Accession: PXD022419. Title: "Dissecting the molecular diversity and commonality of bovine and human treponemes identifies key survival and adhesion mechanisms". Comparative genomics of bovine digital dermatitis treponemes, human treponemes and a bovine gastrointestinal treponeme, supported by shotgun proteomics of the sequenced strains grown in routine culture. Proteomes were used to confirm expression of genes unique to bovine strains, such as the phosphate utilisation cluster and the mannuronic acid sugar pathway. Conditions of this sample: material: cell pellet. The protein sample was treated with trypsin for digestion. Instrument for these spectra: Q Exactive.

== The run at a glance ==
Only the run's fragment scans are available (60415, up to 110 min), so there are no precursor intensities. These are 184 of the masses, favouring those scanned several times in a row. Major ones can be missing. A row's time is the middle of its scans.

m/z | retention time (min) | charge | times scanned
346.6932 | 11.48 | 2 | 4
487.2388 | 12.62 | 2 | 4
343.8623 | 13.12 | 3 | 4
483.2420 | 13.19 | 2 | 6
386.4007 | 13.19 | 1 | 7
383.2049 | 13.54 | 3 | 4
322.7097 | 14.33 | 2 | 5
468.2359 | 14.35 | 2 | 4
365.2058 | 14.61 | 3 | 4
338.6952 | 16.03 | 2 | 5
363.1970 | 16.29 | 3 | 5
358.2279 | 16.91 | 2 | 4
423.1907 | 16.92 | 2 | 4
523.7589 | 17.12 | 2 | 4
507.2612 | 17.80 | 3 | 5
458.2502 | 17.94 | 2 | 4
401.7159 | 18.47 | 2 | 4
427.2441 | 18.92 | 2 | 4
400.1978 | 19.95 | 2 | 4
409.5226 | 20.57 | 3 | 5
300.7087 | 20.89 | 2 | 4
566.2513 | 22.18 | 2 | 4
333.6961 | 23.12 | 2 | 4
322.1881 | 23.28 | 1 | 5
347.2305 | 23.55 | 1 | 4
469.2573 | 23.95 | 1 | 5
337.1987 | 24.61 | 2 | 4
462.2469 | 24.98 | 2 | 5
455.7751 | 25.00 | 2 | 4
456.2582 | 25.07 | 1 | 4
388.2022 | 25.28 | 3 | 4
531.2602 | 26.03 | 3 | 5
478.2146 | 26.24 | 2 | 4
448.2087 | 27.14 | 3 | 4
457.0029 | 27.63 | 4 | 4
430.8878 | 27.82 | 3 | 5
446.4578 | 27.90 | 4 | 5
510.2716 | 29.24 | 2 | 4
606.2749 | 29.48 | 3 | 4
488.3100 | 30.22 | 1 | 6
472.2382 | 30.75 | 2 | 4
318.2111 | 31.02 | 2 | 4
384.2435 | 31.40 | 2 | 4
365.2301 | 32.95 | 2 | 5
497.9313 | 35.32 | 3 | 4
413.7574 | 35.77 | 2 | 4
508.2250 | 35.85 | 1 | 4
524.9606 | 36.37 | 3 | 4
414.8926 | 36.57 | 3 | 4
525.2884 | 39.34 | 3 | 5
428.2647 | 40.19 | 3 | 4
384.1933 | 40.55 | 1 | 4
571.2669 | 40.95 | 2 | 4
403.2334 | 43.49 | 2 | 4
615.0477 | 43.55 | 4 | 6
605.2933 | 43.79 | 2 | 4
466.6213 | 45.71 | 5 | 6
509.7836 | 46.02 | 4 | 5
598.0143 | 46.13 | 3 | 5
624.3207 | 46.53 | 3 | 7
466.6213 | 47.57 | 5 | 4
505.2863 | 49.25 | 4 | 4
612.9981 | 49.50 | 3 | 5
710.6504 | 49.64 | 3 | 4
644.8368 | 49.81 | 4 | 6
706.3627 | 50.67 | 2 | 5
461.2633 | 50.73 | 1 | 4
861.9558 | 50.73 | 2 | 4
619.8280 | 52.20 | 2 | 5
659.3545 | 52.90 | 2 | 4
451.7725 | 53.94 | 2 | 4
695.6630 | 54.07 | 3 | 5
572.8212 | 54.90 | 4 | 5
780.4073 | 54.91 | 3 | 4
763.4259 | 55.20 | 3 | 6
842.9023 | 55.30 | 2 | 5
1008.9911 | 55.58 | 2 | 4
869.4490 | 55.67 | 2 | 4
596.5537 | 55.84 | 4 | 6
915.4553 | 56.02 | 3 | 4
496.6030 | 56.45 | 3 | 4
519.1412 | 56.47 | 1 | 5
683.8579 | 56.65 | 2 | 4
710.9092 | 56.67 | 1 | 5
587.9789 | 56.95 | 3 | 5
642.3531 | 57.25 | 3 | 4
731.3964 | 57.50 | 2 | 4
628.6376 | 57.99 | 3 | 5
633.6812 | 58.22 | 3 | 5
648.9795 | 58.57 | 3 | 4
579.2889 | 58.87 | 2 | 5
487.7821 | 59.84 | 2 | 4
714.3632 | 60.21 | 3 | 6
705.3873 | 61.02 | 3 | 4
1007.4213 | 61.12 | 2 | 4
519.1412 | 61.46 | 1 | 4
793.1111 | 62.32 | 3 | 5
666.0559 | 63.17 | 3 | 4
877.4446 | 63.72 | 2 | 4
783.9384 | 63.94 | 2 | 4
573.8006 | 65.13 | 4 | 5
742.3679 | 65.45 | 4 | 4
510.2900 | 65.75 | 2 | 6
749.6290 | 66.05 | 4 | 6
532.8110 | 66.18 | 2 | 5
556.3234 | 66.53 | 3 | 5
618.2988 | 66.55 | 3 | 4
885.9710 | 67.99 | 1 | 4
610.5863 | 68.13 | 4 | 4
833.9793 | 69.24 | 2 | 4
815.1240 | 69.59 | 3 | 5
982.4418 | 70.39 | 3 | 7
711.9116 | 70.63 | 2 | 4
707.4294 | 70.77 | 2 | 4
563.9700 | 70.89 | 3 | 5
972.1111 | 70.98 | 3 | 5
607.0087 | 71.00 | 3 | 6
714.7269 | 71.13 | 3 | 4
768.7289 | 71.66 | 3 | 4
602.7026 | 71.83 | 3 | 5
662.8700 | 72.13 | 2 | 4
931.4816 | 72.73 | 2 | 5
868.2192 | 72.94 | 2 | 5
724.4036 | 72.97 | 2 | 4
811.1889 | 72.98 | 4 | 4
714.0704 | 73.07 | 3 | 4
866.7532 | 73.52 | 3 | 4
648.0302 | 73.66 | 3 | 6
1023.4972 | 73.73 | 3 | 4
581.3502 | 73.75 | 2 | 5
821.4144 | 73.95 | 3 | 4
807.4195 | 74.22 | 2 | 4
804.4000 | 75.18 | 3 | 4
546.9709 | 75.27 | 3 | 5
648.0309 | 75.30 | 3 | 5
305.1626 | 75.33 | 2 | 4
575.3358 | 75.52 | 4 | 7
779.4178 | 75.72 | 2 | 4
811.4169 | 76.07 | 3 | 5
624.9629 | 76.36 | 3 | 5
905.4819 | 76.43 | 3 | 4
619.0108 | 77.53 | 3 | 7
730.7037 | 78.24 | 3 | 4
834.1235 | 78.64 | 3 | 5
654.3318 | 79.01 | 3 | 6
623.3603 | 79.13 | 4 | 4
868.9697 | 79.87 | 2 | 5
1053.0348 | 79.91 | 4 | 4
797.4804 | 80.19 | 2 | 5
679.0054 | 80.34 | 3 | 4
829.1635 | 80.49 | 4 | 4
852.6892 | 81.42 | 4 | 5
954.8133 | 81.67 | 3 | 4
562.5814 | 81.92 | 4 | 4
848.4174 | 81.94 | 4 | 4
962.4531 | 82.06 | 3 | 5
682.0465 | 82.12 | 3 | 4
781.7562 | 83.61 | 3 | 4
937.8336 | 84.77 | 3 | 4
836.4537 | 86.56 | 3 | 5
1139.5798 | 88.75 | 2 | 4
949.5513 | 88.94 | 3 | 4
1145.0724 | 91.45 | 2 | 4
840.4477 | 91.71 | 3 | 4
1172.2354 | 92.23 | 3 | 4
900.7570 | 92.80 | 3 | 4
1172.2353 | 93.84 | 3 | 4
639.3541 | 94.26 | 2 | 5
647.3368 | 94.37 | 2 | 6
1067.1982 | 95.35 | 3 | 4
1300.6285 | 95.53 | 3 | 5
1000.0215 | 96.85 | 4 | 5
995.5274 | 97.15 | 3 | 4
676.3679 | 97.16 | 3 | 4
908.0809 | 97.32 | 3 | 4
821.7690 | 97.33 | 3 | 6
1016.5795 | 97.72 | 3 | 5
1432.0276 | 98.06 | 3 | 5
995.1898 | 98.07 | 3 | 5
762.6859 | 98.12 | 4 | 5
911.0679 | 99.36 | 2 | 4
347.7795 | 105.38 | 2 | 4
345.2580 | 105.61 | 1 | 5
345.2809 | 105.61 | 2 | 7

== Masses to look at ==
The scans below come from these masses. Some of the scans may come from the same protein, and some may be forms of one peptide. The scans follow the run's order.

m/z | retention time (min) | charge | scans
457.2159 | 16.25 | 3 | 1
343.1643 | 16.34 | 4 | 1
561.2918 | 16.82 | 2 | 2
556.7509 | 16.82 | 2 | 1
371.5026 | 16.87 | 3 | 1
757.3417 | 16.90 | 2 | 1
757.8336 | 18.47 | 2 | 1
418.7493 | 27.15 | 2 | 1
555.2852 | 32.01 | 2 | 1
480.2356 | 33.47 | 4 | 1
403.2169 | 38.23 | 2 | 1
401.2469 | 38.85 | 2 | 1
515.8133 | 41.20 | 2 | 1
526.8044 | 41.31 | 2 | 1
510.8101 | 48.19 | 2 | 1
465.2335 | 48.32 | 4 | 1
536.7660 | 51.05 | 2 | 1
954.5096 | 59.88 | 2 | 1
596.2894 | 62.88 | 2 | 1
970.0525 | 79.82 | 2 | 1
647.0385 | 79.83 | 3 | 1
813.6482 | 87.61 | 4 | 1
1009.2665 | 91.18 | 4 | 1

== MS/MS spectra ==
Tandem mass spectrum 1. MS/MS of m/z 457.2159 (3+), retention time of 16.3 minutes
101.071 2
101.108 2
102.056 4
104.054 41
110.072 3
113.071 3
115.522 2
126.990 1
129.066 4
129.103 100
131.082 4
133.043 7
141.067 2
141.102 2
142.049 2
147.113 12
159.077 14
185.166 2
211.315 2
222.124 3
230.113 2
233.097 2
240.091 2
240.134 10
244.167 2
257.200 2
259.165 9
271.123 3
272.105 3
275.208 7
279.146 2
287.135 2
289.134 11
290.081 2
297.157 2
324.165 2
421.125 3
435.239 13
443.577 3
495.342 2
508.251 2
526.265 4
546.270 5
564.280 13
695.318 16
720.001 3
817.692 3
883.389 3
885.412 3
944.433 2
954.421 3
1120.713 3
Best match: EKTGAGMMEC[Carbamidomethyl]KK - very high
Protein: Elongation factor Ts (tsf, A0A0B7GS02, Treponema phagedenis)
Explained peaks: 147.113 = y1+ | 275.208 = y2+ | 435.239 = y3+ | 564.280 = y4+ | 695.318 = y5+ | 883.389 = y7+ | 954.421 = y8+ | 129.103 = y1-H2O+ | 257.200 = y2-H2O+ | 546.270 = y4-H2O+ | 240.134 = b2-H2O+ | 526.265 = b6-H2O+ | 102.056 = a1+ | 230.113 = internal-TGA | 287.135 = internal-TGAG | 421.125 = internal-MEC[Carbamidomethyl] | 101.108 = K immonium | 104.054 = M immonium | 133.043 = C(cam) immonium

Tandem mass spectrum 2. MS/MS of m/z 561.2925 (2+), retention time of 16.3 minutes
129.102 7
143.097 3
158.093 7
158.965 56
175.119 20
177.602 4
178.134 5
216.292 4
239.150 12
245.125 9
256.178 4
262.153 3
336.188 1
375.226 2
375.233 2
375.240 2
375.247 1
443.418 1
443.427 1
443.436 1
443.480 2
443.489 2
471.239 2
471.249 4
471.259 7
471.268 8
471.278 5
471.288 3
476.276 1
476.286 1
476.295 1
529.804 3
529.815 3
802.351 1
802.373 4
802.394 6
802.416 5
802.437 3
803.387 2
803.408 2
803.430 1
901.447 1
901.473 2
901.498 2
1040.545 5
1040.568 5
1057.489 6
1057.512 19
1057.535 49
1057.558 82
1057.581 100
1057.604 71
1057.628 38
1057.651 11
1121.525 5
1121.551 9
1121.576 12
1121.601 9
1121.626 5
Best match: VRENM[Oxidation]TLSR - high
Protein: Elongation factor Ts (tsf, A0A0B7GS02, Treponema phagedenis)
Explained peaks: 175.119 = y1+ | 262.153 = y2+ | 375.233 = y3+ | 476.286 = y4+ | 256.178 = b2+ | 158.093 = y1-NH3+ | 245.125 = y2-NH3+ | 239.150 = b2-NH3+ | 1121.576 = prec+

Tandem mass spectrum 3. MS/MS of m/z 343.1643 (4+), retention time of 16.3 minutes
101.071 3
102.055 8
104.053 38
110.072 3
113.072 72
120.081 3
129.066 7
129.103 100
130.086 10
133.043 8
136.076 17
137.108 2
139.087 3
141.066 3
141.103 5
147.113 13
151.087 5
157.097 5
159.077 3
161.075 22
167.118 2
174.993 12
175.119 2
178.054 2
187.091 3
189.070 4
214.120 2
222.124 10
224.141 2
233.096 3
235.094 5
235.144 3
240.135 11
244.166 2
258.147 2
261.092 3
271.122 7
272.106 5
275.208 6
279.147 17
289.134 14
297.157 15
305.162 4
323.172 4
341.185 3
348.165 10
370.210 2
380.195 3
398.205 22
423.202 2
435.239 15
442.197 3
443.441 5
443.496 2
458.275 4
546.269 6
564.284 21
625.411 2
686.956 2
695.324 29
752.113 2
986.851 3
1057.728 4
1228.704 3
The same neutral mass as scan 1, in a different charge state and at about the same time. Shared peaks include scan 1's y1+, y2+, y3+, y4+ and y5+.
Best match: EKTGAGMMEC[Carbamidomethyl]KK - very high
Protein: Elongation factor Ts (tsf, A0A0B7GS02, Treponema phagedenis)
Explained peaks: 147.113 = y1+ | 275.208 = y2+ | 435.239 = y3+ | 564.284 = y4+ | 695.324 = y5+ | 348.165 = y5++ | 442.197 = y7++ | 258.147 = b2+ | 129.103 = y1-H2O+ | 130.086 = y1-NH3+ | 546.269 = y4-H2O+ | 240.135 = b2-H2O+ | 341.185 = b3-H2O+ | 398.205 = b4-H2O+ | 102.055 = a1+ | 104.053 = M immonium | 133.043 = C(cam) immonium

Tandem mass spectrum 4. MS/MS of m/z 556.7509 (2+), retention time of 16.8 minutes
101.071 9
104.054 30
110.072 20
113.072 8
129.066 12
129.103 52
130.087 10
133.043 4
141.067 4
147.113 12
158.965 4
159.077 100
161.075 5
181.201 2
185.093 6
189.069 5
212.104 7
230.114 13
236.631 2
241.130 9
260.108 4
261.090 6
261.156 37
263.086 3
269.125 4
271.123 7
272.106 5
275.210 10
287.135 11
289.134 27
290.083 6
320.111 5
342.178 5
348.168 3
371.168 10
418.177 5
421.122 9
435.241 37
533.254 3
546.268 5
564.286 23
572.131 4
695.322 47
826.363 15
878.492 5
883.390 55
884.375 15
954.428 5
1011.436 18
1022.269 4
Against scan 1, the neutral mass is about 257.14 Da lighter. Recurring here: that scan's y1+, y2+, y3+, y4+, y5+, y7+ and y8+.
Best match: TGAGMMEC[Carbamidomethyl]KK - very high
Protein: Elongation factor Ts (tsf, A0A0B7GS02, Treponema phagedenis)
Explained peaks: 147.113 = y1+ | 275.210 = y2+ | 435.241 = y3+ | 564.286 = y4+ | 695.322 = y5+ | 348.168 = y5++ | 826.363 = y6+ | 883.390 = y7+ | 954.428 = y8+ | 1011.436 = y9+ | 159.077 = b2+ | 230.114 = b3+ | 287.135 = b4+ | 418.177 = b5+ | 129.103 = y1-H2O+ | 130.087 = y1-NH3+ | 546.268 = y4-H2O+ | 141.067 = b2-H2O+ | 212.104 = b3-H2O+ | 269.125 = b4-H2O+ | 101.071 = internal-GA-CO | 129.066 = internal-GA | 161.075 = internal-GM-CO | 189.069 = internal-GM | 260.108 = internal-AGM | 261.090 = internal-ME | 289.134 = internal-C[Carbamidomethyl]K | 290.083 = internal-EC[Carbamidomethyl] | 320.111 = internal-GMM | 421.122 = internal-MEC[Carbamidomethyl] | 104.054 = M immonium | 133.043 = C(cam) immonium

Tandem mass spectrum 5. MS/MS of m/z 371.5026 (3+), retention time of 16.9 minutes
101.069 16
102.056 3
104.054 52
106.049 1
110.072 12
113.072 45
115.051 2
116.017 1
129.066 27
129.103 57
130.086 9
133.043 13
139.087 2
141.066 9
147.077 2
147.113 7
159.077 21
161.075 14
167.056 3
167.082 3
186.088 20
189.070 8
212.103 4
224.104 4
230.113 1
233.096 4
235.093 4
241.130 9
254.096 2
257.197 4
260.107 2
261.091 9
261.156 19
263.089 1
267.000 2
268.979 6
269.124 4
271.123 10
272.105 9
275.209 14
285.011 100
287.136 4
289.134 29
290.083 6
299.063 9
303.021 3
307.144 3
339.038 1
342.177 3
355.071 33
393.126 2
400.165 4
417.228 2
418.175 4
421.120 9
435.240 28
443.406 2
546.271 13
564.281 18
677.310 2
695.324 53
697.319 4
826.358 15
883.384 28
The same neutral mass as scan 4, at another charge and at about the same time. Shared peaks include scan 4's b5+, y1+, y2+, y3+, y4+, y5+, y6+ and y7+.
Best match: TGAGMMEC[Carbamidomethyl]KK - very high
Protein: Elongation factor Ts (tsf, A0A0B7GS02, Treponema phagedenis)
Explained peaks: 147.113 = y1+ | 275.209 = y2+ | 435.240 = y3+ | 564.281 = y4+ | 695.324 = y5+ | 826.358 = y6+ | 883.384 = y7+ | 159.077 = b2+ | 230.113 = b3+ | 287.136 = b4+ | 418.175 = b5+ | 129.103 = y1-H2O+ | 130.086 = y1-NH3+ | 257.197 = y2-H2O+ | 417.228 = y3-H2O+ | 546.271 = y4-H2O+ | 677.310 = y5-H2O+ | 141.066 = b2-H2O+ | 212.103 = b3-H2O+ | 269.124 = b4-H2O+ | 400.165 = b5-H2O+ | 186.088 = internal-GAG | 260.107 = internal-AGM | 421.120 = internal-MEC[Carbamidomethyl] | 102.056 = E immonium | 104.054 = M immonium | 133.043 = C(cam) immonium

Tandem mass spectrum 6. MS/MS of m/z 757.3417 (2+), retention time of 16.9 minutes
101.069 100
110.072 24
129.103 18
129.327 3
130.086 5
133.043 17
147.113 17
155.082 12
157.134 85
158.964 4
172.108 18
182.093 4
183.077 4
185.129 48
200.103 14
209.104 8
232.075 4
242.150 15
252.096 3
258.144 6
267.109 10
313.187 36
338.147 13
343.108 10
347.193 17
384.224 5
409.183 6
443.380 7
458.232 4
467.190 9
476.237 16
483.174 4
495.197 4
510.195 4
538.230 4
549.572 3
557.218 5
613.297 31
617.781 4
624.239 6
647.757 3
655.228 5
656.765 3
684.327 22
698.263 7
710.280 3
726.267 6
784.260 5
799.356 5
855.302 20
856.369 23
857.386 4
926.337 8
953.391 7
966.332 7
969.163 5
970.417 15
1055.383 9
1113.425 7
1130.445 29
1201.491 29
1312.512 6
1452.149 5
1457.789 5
Best match: ALQAC[Carbamidomethyl]NGDAHEAEK - very high
Protein: Elongation factor Ts (tsf, A0A0B7GS02, Treponema phagedenis)
Explained peaks: 147.113 = y1+ | 347.193 = y3+ | 476.237 = y4+ | 613.297 = y5+ | 684.327 = y6+ | 799.356 = y7+ | 856.369 = y8+ | 970.417 = y9+ | 1130.445 = y10+ | 1201.491 = y11+ | 185.129 = b2+ | 313.187 = b3+ | 384.224 = b4+ | 129.103 = y1-H2O+ | 130.086 = y1-NH3+ | 258.144 = y2-H2O+ | 458.232 = y4-H2O+ | 953.391 = y9-NH3+ | 1113.425 = y10-NH3+ | 557.218 = y10-NH3++ | 1312.512 = y12-NH3+ | 656.765 = y12-NH3++ | 157.134 = a2+ | 172.108 = internal-QA-CO | 200.103 = internal-QA | 209.104 = internal-AH | 232.075 = internal-AC[Carbamidomethyl] | 242.150 = internal-LQ | 267.109 = internal-HE | 338.147 = internal-AHE | 409.183 = internal-AHEA | 467.190 = internal-HEAE | 110.072 = H immonium | 133.043 = C(cam) immonium

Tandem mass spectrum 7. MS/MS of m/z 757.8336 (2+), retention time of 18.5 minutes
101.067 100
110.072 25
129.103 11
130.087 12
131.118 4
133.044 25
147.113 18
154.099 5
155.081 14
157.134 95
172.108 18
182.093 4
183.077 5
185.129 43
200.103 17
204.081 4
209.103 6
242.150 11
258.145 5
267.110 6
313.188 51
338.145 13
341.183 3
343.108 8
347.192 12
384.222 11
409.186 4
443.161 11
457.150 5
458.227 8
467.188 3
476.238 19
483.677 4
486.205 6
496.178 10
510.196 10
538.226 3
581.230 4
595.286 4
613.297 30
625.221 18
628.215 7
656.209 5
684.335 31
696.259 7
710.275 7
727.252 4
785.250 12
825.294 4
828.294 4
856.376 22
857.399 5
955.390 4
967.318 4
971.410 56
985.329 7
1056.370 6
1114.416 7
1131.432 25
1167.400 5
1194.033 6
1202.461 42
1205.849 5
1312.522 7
Compared with scan 6, this peptide measures about 0.98 Da heavier. Shared peaks include scan 6's b3+, b4+, y1+, y3+, y4+, y5+, y6+ and y8+. Moved by the same mass: scan 6's y9+ to 971.410, y10+ to 1131.432, y11+ to 1202.461.
Best match: ALQAC[Carbamidomethyl]N[Deamidated]GDAHEAEK - very high
Protein: Elongation factor Ts (tsf, A0A0B7GS02, Treponema phagedenis)
Explained peaks: 147.113 = y1+ | 347.192 = y3+ | 476.238 = y4+ | 613.297 = y5+ | 684.335 = y6+ | 856.376 = y8+ | 971.410 = y9+ | 486.205 = y9++ | 1131.432 = y10+ | 1202.461 = y11+ | 185.129 = b2+ | 313.188 = b3+ | 384.222 = b4+ | 129.103 = y1-H2O+ | 130.087 = y1-NH3+ | 258.145 = y2-H2O+ | 458.227 = y4-H2O+ | 595.286 = y5-H2O+ | 1114.416 = y10-NH3+ | 1312.522 = y12-H2O+ | 157.134 = a2+ | 172.108 = internal-QA-CO | 200.103 = internal-QA | 209.103 = internal-AH | 242.150 = internal-LQ | 267.110 = internal-HE | 338.145 = internal-AHE | 467.188 = internal-HEAE | 110.072 = H immonium | 133.044 = C(cam) immonium

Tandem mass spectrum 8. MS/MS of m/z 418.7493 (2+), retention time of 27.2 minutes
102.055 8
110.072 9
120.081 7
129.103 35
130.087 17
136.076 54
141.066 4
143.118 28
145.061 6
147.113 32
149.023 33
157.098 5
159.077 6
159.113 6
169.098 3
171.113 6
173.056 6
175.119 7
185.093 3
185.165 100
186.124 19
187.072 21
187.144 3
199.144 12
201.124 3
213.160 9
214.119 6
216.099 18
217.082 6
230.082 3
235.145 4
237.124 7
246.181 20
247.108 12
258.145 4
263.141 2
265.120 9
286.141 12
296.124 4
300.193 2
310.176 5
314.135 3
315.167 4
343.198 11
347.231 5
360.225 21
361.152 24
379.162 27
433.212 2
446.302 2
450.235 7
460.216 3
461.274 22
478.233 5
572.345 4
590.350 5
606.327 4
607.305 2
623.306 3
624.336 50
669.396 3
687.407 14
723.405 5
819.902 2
Best match: LVYTNVK - very high
Protein: WD40 repeat domain-containing protein (FUT82_12250, A0AAE6IVG8, Treponema phagedenis)
Explained peaks: 147.113 = y1+ | 246.181 = y2+ | 360.225 = y3+ | 461.274 = y4+ | 624.336 = y5+ | 723.405 = y6+ | 213.160 = b2+ | 129.103 = y1-H2O+ | 130.087 = y1-NH3+ | 343.198 = y3-NH3+ | 606.327 = y5-H2O+ | 607.305 = y5-NH3+ | 185.165 = a2+ | 186.124 = internal-NV-CO | 214.119 = internal-NV | 216.099 = internal-TN | 235.145 = internal-VY-CO | 237.124 = internal-YT-CO | 247.108 = internal-YT-H2O | 263.141 = internal-VY | 265.120 = internal-YT | 315.167 = internal-TNV | 361.152 = internal-YTN-H2O | 379.162 = internal-YTN | 478.233 = internal-VYTN | 136.076 = Y immonium

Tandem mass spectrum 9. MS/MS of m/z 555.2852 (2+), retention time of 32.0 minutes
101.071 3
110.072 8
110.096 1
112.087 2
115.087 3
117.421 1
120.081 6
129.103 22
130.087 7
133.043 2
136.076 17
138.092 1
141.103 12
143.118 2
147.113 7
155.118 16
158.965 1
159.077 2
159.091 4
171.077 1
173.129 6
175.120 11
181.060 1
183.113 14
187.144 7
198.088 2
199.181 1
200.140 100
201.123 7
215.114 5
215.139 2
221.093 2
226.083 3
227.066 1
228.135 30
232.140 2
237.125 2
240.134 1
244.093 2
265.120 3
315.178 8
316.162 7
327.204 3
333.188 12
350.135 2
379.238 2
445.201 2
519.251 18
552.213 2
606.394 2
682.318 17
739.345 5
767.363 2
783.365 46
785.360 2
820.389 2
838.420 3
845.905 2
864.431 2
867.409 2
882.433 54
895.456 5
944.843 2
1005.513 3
Best match: NIVTYGETGR - very high
Protein: WD40 repeat domain-containing protein (FUT82_12250, A0AAE6IVG8, Treponema phagedenis)
Explained peaks: 175.120 = y1+ | 232.140 = y2+ | 333.188 = y3+ | 519.251 = y5+ | 682.318 = y6+ | 783.365 = y7+ | 882.433 = y8+ | 228.135 = b2+ | 327.204 = b3+ | 215.114 = y2-NH3+ | 315.178 = y3-H2O+ | 316.162 = y3-NH3+ | 445.201 = y4-NH3+ | 864.431 = y8-H2O+ | 200.140 = a2+ | 159.077 = internal-TG | 173.129 = internal-VT-CO | 183.113 = internal-VT-H2O | 201.123 = internal-VT | 221.093 = internal-YG | 237.125 = internal-TY-CO | 265.120 = internal-TY | 350.135 = internal-YGE | 112.087 = R-NH3 immonium | 136.076 = Y immonium

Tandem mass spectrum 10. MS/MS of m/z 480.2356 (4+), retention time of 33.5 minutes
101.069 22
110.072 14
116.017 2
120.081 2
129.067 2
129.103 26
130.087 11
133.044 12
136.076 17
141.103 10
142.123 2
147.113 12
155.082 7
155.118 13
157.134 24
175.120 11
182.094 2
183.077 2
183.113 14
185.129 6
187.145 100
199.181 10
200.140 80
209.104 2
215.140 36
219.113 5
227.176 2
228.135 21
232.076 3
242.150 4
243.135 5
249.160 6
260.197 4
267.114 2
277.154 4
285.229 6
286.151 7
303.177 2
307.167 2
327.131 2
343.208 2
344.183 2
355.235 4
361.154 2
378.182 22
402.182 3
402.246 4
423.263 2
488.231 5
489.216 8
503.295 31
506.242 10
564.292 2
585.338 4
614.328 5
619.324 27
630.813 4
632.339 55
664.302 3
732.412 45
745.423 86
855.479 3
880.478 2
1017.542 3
Compared with scan 6, the neutral mass is about 404.24 Da heavier. Recurring here: that scan's b2+ and y1+. Shifted by that mass: that scan's y4+ to 880.478 (y7+ here), y5+ to 1017.542 (y8+ here).
Best match: ALQAC[Carbamidomethyl]NGDAHEAEKYLK - high
Protein: Elongation factor Ts (tsf, A0A0B7GS02, Treponema phagedenis)
Explained peaks: 147.113 = y1+ | 260.197 = y2+ | 423.263 = y3+ | 880.478 = y7+ | 1017.542 = y8+ | 630.813 = y11++ | 185.129 = b2+ | 129.103 = y1-H2O+ | 130.087 = y1-NH3+ | 157.134 = a2+ | 110.072 = H immonium | 133.044 = C(cam) immonium | 136.076 = Y immonium
Further peaks fit a co-eluting peptide: NIILQC[Carbamidomethyl]AK, charge 2, m/z 480.27; its peaks: 228.135 = b2+ | 378.182 = y3+ | 506.242 = y4+ | 619.324 = y5+ | 732.412 = y6+

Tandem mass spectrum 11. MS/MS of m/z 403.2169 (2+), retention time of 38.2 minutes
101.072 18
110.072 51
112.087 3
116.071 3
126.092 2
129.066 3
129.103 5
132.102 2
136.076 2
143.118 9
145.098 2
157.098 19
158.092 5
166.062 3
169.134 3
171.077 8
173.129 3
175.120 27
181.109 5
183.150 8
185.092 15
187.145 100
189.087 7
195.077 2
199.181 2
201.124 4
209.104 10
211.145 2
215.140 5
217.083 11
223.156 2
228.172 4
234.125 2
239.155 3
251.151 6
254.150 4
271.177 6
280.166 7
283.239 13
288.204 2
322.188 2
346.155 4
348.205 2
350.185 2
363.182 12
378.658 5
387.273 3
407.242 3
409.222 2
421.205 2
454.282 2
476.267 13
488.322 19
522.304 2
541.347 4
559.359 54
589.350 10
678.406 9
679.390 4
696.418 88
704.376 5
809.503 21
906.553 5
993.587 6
Best match: TDLIGMR - high
Protein: WD40 repeat domain-containing protein (FUT82_12250, A0AAE6IVG8, Treponema phagedenis)
Explained peaks: 175.120 = y1+ | 363.182 = y3+ | 476.267 = y4+ | 589.350 = y5+ | 704.376 = y6+ | 217.083 = b2+ | 158.092 = y1-NH3+ | 346.155 = y3-NH3+ | 189.087 = a2+ | 112.087 = R-NH3 immonium
Further peaks fit a co-eluting peptide: TISPLHATVLR, charge 3, m/z 403.24; its peaks: 215.140 = b2+ | 288.204 = y2+ | 387.273 = y3+ | 488.322 = y4+ | 559.359 = y5+ | 696.418 = y6+ | 809.503 = y7+ | 906.553 = y8+ | 993.587 = y9+

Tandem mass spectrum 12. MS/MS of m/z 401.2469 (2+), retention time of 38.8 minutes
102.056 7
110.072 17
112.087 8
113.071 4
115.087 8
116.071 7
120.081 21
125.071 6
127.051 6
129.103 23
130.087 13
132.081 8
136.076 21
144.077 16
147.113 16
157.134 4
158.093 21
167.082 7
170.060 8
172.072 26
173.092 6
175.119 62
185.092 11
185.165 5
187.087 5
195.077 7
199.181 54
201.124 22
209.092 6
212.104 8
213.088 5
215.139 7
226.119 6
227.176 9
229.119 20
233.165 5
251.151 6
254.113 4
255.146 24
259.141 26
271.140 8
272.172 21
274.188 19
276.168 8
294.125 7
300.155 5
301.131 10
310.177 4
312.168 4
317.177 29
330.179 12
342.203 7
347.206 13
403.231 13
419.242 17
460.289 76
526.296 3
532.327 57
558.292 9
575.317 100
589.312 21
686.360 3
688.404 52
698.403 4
Best match: ILDLATR - moderate / LLDLATR - very low
Leucine and isoleucine cannot be told apart here.
Protein: Elongation factor Ts (tsf, A0A0B7GS02, Treponema phagedenis)
Explained peaks (top candidate): 175.119 = y1+ | 276.168 = y2+ | 347.206 = y3+ | 460.289 = y4+ | 575.317 = y5+ | 688.404 = y6+ | 227.176 = b2+ | 342.203 = b3+ | 158.093 = y1-NH3+ | 259.141 = y2-NH3+ | 330.179 = y3-NH3+ | 558.292 = y5-NH3+ | 199.181 = a2+ | 173.092 = internal-AT | 201.124 = internal-LD-CO | 229.119 = internal-LD | 300.155 = internal-DLA | 112.087 = R-NH3 immonium

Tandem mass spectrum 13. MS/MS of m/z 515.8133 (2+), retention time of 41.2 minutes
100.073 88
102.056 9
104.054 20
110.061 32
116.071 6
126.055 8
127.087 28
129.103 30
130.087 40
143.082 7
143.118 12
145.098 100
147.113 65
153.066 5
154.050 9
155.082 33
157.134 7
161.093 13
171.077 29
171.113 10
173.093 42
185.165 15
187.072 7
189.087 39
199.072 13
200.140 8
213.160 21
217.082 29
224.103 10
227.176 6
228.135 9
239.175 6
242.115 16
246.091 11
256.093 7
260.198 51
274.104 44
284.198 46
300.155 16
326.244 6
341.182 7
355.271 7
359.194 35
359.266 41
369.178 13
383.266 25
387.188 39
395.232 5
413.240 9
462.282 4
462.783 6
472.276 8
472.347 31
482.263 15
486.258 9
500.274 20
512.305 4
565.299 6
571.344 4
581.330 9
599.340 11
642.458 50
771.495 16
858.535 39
Best match: ATSEGIIVIK - very high
Protein: Elongation factor Ts (tsf, A0A0B7GS02, Treponema phagedenis)
Explained peaks: 147.113 = y1+ | 260.198 = y2+ | 359.266 = y3+ | 472.347 = y4+ | 642.458 = y6+ | 771.495 = y7+ | 858.535 = y8+ | 173.093 = b2+ | 129.103 = y1-H2O+ | 130.087 = y1-NH3+ | 155.082 = b2-H2O+ | 242.115 = b3-H2O+ | 145.098 = a2+ | 256.093 = internal-SEG-H2O | 274.104 = internal-SEG | 284.198 = internal-GII | 300.155 = internal-EGI | 326.244 = internal-IIV | 383.266 = internal-GIIV | 387.188 = internal-SEGI | 413.240 = internal-EGII | 102.056 = E immonium

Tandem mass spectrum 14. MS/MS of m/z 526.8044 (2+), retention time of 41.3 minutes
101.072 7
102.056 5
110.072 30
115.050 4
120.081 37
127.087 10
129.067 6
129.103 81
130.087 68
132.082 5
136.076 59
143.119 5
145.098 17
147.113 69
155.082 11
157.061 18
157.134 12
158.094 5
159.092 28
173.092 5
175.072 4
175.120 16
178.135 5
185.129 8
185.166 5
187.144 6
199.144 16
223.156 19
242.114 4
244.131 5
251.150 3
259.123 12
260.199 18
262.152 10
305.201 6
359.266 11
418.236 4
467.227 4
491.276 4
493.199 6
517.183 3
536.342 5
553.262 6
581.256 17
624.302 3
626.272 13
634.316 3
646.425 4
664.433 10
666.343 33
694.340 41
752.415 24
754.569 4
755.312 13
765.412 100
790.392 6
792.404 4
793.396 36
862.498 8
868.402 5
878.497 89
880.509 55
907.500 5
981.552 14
Relative to scan 13, the neutral mass is about 21.98 Da heavier. Recurring here: scan 13's b2+, y1+, y2+ and y3+. Moved by the same mass: that scan's y8+ to 880.509.
Best match: ATSEGIIVIK with a sodium ion in place of a proton (+21.982 Da); the site is not settled - high
Protein: Elongation factor Ts (tsf, A0A0B7GS02, Treponema phagedenis)
Explained peaks: 147.113 = y1+ | 260.199 = y2+ | 359.266 = y3+ | 880.509 = y8+ | 981.552 = y9+ | 491.276 = y9++ | 173.092 = b2+ | 581.256 = b6+ | 694.340 = b7+ | 793.396 = b8+ | 129.103 = y1-H2O+ | 130.087 = y1-NH3+ | 862.498 = y8-H2O+ | 155.082 = b2-H2O+ | 242.114 = b3-H2O+ | 145.098 = a2+ | 553.262 = a6+ | 666.343 = a7+ | 765.412 = a8+

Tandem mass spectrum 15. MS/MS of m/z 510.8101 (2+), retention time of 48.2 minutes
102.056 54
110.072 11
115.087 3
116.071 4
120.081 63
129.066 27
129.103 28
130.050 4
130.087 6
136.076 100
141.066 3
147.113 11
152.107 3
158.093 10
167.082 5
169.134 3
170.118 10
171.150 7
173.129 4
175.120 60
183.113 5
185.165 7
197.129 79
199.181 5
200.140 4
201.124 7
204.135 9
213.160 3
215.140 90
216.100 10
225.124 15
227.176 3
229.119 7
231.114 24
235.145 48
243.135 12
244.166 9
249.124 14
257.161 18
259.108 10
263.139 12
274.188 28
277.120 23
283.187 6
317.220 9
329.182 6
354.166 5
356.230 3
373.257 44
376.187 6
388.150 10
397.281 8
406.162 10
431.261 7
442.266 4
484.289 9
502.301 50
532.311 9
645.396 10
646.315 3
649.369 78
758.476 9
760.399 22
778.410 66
Best match: YVILTNLGK - very high
Protein: WD40 repeat domain-containing protein (FUT82_12250, A0AAE6IVG8, Treponema phagedenis)
Explained peaks: 147.113 = y1+ | 204.135 = y2+ | 317.220 = y3+ | 431.261 = y4+ | 532.311 = y5+ | 645.396 = y6+ | 758.476 = y7+ | 263.139 = b2+ | 129.103 = y1-H2O+ | 130.087 = y1-NH3+ | 235.145 = a2+ | 502.301 = prec-NH3++ | 329.182 = internal-LTN | 442.266 = internal-ILTN | 136.076 = Y immonium

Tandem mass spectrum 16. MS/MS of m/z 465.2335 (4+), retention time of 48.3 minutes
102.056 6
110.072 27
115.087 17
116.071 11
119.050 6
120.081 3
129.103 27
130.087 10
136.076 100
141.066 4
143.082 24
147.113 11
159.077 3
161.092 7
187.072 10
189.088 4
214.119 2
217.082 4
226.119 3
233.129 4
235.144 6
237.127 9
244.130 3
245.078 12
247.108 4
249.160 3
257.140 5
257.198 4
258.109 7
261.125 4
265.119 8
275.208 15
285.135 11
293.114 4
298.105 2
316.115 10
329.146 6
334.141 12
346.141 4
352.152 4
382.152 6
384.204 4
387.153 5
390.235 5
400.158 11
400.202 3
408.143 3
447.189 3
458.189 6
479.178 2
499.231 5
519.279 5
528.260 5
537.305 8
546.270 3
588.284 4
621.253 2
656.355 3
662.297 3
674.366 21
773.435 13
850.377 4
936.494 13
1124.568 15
Best match: AAADEYISTYVHFDKK - very high
Protein: Elongation factor Ts (tsf, A0A0B7GS02, Treponema phagedenis)
Explained peaks: 147.113 = y1+ | 275.208 = y2+ | 390.235 = y3+ | 537.305 = y4+ | 674.366 = y5+ | 773.435 = y6+ | 936.494 = y7+ | 519.279 = y8++ | 1124.568 = y9+ | 143.082 = b2+ | 214.119 = b3+ | 329.146 = b4+ | 458.189 = b5+ | 621.253 = b6+ | 129.103 = y1-H2O+ | 130.087 = y1-NH3+ | 257.198 = y2-H2O+ | 656.355 = y5-H2O+ | 115.087 = a2+ | 159.077 = internal-AD-CO | 161.092 = internal-ST-CO | 187.072 = internal-AD | 189.088 = internal-ST | 217.082 = internal-DE-CO | 244.130 = internal-DK | 245.078 = internal-DE | 247.108 = internal-TY-H2O | 257.140 = internal-HF-CO | 258.109 = internal-AAD | 265.119 = internal-TY | 285.135 = internal-HF | 293.114 = internal-EY | 298.105 = internal-ADE-H2O | 316.115 = internal-ADE | 334.141 = internal-STY-H2O | 352.152 = internal-STY | 384.204 = internal-VHF | 387.153 = internal-AADE | 400.202 = internal-YVH | 408.143 = internal-DEY | 479.178 = internal-ADEY | 499.231 = internal-VHFD | 528.260 = internal-HFDK | 102.056 = E immonium | 110.072 = H immonium | 120.081 = F immonium | 136.076 = Y immonium

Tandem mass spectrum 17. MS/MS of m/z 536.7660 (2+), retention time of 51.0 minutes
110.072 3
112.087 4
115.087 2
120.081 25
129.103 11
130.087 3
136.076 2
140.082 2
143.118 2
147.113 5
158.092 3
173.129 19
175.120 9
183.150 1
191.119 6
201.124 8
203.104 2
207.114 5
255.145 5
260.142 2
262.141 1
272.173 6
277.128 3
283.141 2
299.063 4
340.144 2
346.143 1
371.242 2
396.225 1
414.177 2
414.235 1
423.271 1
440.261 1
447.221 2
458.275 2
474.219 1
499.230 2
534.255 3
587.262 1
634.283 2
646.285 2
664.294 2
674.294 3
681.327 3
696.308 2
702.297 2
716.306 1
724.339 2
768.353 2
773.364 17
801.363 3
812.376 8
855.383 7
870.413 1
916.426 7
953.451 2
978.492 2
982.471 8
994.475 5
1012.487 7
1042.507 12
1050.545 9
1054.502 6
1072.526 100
Best match: none found

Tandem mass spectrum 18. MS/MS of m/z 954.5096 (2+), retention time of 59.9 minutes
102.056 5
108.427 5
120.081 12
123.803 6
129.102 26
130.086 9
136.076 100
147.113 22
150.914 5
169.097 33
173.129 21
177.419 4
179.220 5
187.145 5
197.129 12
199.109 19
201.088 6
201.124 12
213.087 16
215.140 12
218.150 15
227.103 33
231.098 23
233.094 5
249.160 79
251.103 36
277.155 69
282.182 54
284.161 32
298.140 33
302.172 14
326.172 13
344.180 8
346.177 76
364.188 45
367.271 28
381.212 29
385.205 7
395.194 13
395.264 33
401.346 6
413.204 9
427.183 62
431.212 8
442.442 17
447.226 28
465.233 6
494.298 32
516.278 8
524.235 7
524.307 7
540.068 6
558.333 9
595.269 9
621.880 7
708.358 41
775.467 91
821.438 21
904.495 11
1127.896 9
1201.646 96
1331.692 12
Best match: IYSLTEPEAEPALIYAK - very high
Protein: WD40 repeat domain-containing protein (FUT82_12250, A0AAE6IVG8, Treponema phagedenis)
Explained peaks: 147.113 = y1+ | 218.150 = y2+ | 381.212 = y3+ | 494.298 = y4+ | 775.467 = y7+ | 1201.646 = y11+ | 277.155 = b2+ | 364.188 = b3+ | 129.102 = y1-H2O+ | 130.086 = y1-NH3+ | 201.124 = y2-NH3+ | 346.177 = b3-H2O+ | 249.160 = a2+ | 169.097 = internal-PA | 187.145 = internal-LT-CO | 197.129 = internal-LT-H2O | 199.109 = internal-EP-CO | 201.088 = internal-EA | 213.087 = internal-TE-H2O | 215.140 = internal-LT | 227.103 = internal-EP | 231.098 = internal-TE | 233.094 = internal-YS-H2O | 251.103 = internal-YS | 282.182 = internal-PAL | 284.161 = internal-SLT-H2O | 298.140 = internal-PEA | 302.172 = internal-SLT | 326.172 = internal-LTE-H2O | 344.180 = internal-LTE | 395.264 = internal-PALI | 427.183 = internal-EPEA | 431.212 = internal-SLTE | 465.233 = internal-YSLT | 524.235 = internal-PEAEP | 558.333 = internal-PALIY | 595.269 = internal-PEAEPA | 102.056 = E immonium | 136.076 = Y immonium

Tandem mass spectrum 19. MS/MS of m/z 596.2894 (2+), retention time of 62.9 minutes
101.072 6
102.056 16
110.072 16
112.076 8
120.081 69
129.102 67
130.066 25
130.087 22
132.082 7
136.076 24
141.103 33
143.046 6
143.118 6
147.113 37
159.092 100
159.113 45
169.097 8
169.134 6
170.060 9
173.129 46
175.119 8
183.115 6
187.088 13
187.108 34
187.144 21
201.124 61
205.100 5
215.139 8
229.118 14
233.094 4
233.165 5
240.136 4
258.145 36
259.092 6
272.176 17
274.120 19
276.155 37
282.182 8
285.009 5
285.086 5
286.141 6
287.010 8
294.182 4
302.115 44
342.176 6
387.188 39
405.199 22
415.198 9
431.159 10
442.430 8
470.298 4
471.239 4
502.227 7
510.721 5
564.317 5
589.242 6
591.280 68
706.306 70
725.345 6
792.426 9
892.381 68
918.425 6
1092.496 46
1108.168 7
Best match: VSLWDWEEK - very high
Protein: WD40 repeat domain-containing protein (FUT82_12250, A0AAE6IVG8, Treponema phagedenis)
Explained peaks: 147.113 = y1+ | 276.155 = y2+ | 405.199 = y3+ | 591.280 = y4+ | 706.306 = y5+ | 892.381 = y6+ | 1092.496 = y8+ | 187.108 = b2+ | 129.102 = y1-H2O+ | 130.087 = y1-NH3+ | 258.145 = y2-H2O+ | 387.188 = y3-H2O+ | 169.097 = b2-H2O+ | 282.182 = b3-H2O+ | 159.113 = a2+ | 173.129 = internal-SL-CO | 183.115 = internal-SL-H2O | 201.124 = internal-SL | 259.092 = internal-EE | 274.120 = internal-WD-CO | 302.115 = internal-WD | 415.198 = internal-LWD | 431.159 = internal-DWE | 502.227 = internal-SLWD | 102.056 = E immonium | 159.092 = W immonium

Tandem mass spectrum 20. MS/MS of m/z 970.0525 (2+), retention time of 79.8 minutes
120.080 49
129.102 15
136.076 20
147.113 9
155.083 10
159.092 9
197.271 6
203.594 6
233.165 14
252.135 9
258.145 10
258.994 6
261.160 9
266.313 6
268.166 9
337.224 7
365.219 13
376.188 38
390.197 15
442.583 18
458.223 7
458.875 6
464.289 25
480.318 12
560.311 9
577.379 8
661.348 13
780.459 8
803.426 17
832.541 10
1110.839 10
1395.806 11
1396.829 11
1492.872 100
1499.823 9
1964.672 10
Best match: LFDAPPGIVLLAATGLNEK - very high
Protein: WD40 repeat domain-containing protein (FUT82_12250, A0AAE6IVG8, Treponema phagedenis)
Explained peaks: 147.113 = y1+ | 390.197 = y3+ | 560.311 = y5+ | 661.348 = y6+ | 803.426 = y8+ | 1395.806 = y14+ | 1492.872 = y15+ | 261.160 = b2+ | 376.188 = b3+ | 129.102 = y1-H2O+ | 258.145 = y2-H2O+ | 233.165 = a2+ | 155.083 = internal-PG | 252.135 = internal-PPG | 268.166 = internal-PGI | 365.219 = internal-PPGI | 464.289 = internal-PPGIV | 480.318 = internal-PGIVL | 120.080 = F immonium

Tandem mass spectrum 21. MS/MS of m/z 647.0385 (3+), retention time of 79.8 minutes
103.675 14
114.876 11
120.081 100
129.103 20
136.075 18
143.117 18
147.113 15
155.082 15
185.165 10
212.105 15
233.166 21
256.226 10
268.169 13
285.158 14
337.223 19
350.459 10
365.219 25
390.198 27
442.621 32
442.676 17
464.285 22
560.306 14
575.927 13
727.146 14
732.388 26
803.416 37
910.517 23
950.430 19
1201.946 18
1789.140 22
The same neutral mass as scan 20, at another charge and at about the same time. Shared peaks include that scan's y1+, y3+, y5+ and y8+.
Best match: LFDAPPGIVLLAATGLNEK - high
Protein: WD40 repeat domain-containing protein (FUT82_12250, A0AAE6IVG8, Treponema phagedenis)
Explained peaks: 147.113 = y1+ | 390.198 = y3+ | 560.306 = y5+ | 732.388 = y7+ | 803.416 = y8+ | 910.517 = b9+ | 129.103 = y1-H2O+ | 233.166 = a2+ | 155.082 = internal-PG | 365.219 = internal-PPGI | 464.285 = internal-PPGIV | 120.081 = F immonium

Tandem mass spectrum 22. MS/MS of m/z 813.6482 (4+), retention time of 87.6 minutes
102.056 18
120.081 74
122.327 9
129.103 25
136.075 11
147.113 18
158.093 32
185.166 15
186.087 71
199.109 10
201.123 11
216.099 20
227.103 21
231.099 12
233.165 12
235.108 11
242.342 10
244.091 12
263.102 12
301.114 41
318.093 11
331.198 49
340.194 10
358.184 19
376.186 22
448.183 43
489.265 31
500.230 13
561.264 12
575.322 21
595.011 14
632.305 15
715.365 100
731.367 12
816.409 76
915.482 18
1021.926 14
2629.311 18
Best match: NADFIAVGEDIANTAFTNELTEVTPELNDK - high
Protein: Elongation factor Ts (tsf, A0A0B7GS02, Treponema phagedenis)
Explained peaks: 147.113 = y1+ | 376.186 = y3+ | 489.265 = y4+ | 715.365 = y6+ | 358.184 = y6++ | 816.409 = y7+ | 915.482 = y8+ | 186.087 = b2+ | 301.114 = b3+ | 448.183 = b4+ | 561.264 = b5+ | 632.305 = b6+ | 731.367 = b7+ | 129.103 = y1-H2O+ | 158.093 = a2+ | 199.109 = internal-TP | 201.123 = internal-VT | 216.099 = internal-NT | 227.103 = internal-PE | 231.099 = internal-TE | 235.108 = internal-DF-CO | 244.091 = internal-NE | 263.102 = internal-DF | 102.056 = E immonium | 120.081 = F immonium

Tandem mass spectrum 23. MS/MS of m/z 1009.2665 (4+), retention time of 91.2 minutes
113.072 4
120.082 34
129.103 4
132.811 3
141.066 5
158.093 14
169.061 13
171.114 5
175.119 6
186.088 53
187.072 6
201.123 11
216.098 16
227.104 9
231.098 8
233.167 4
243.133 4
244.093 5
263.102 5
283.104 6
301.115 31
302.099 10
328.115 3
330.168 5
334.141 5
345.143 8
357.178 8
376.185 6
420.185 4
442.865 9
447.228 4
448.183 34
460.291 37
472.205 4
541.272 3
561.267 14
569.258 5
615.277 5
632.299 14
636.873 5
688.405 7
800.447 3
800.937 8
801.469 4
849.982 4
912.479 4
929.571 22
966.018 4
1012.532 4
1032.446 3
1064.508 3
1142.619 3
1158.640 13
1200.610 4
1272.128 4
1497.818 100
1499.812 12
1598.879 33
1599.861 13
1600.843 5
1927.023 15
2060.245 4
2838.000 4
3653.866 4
Compared with scan 22, this peptide measures about 782.47 Da heavier. Shared peaks include that scan's b2+, b3+, b4+, b5+ and b6+. Moved by the same mass: that scan's y1+ to 929.571 (y8+ here), y3+ to 1158.640 (y10+ here), y6+ to 1497.818 (y13+ here), y7+ to 1598.879 (y14+ here).
Best match: NADFIAVGEDIANTAFTNELTEVTPELNDKILDLATR - high
Protein: Elongation factor Ts (tsf, A0A0B7GS02, Treponema phagedenis)
Explained peaks: 175.119 = y1+ | 460.291 = y4+ | 688.405 = y6+ | 801.469 = y7+ | 929.571 = y8+ | 1158.640 = y10+ | 1497.818 = y13+ | 1598.879 = y14+ | 1142.619 = y20++ | 186.088 = b2+ | 301.115 = b3+ | 448.183 = b4+ | 561.267 = b5+ | 632.299 = b6+ | 1032.446 = b10+ | 1012.532 = y18-NH3++ | 169.061 = b2-NH3+ | 283.104 = b3-H2O+ | 615.277 = b6-NH3+ | 158.093 = a2+ | 420.185 = a4+ | 171.114 = internal-AV | 187.072 = internal-AD | 201.123 = internal-VT | 216.098 = internal-NT | 227.104 = internal-PE | 231.098 = internal-TE | 243.133 = internal-EL | 244.093 = internal-NE | 263.102 = internal-DF | 302.099 = internal-GED | 330.168 = internal-TEV | 334.141 = internal-ADF | 345.143 = internal-TNE | 357.178 = internal-NEL | 376.185 = internal-DFI | 447.228 = internal-ADFI | 472.205 = internal-ELND | 569.258 = internal-PELND | 120.082 = F immonium

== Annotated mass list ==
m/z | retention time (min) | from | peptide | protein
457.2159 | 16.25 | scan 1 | EKTGAGMMEC[Carbamidomethyl]KK | tsf
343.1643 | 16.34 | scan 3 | EKTGAGMMEC[Carbamidomethyl]KK | tsf
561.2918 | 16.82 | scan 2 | VRENM[Oxidation]TLSR | tsf
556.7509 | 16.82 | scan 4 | TGAGMMEC[Carbamidomethyl]KK | tsf
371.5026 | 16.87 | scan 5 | TGAGMMEC[Carbamidomethyl]KK | tsf
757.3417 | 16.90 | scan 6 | ALQAC[Carbamidomethyl]NGDAHEAEK | tsf
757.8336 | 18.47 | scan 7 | ALQAC[Carbamidomethyl]N[Deamidated]GDAHEAEK | tsf
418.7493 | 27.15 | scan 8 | LVYTNVK | WD40 repeat domain-containing protein (A0AAE6IVG8)
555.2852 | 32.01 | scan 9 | NIVTYGETGR | WD40 repeat domain-containing protein (A0AAE6IVG8)
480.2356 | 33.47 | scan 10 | ALQAC[Carbamidomethyl]NGDAHEAEKYLK | tsf
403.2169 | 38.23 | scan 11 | TDLIGMR | WD40 repeat domain-containing protein (A0AAE6IVG8)
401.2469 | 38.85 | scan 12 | ILDLATR (I or L uncertain) | tsf
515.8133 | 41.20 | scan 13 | ATSEGIIVIK | tsf
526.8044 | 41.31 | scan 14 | ATSEGIIVIK with a sodium ion in place of a proton (+21.982 Da) (unlocalised) | tsf
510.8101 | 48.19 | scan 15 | YVILTNLGK | WD40 repeat domain-containing protein (A0AAE6IVG8)
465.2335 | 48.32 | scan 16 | AAADEYISTYVHFDKK | tsf
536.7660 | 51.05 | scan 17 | unassigned | -
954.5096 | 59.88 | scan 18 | IYSLTEPEAEPALIYAK | WD40 repeat domain-containing protein (A0AAE6IVG8)
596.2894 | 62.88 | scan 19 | VSLWDWEEK | WD40 repeat domain-containing protein (A0AAE6IVG8)
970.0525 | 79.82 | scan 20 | LFDAPPGIVLLAATGLNEK | WD40 repeat domain-containing protein (A0AAE6IVG8)
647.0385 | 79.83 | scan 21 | LFDAPPGIVLLAATGLNEK | WD40 repeat domain-containing protein (A0AAE6IVG8)
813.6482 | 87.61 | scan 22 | NADFIAVGEDIANTAFTNELTEVTPELNDK | tsf
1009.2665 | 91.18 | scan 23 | NADFIAVGEDIANTAFTNELTEVTPELNDKILDLATR | tsf

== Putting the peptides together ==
- Scans 1, 2, 3, 4, 5, 6, 7, 10, 12, 13, 14, 16, 22 and 23: 10 peptides of Elongation factor Ts (tsf, A0A0B7GS02, Treponema phagedenis). These scans cover residues 13-41, 55-64, 85-130 and 136-151 of its 279 residues.
- Scans 8, 9, 11, 15, 18, 19, 20 and 21: 7 peptides of WD40 repeat domain-containing protein (FUT82_12250, A0AAE6IVG8, Treponema phagedenis). These scans cover residues 277-285, 331-366, 523-539, 693-699 and 730-738 of its 801 residues.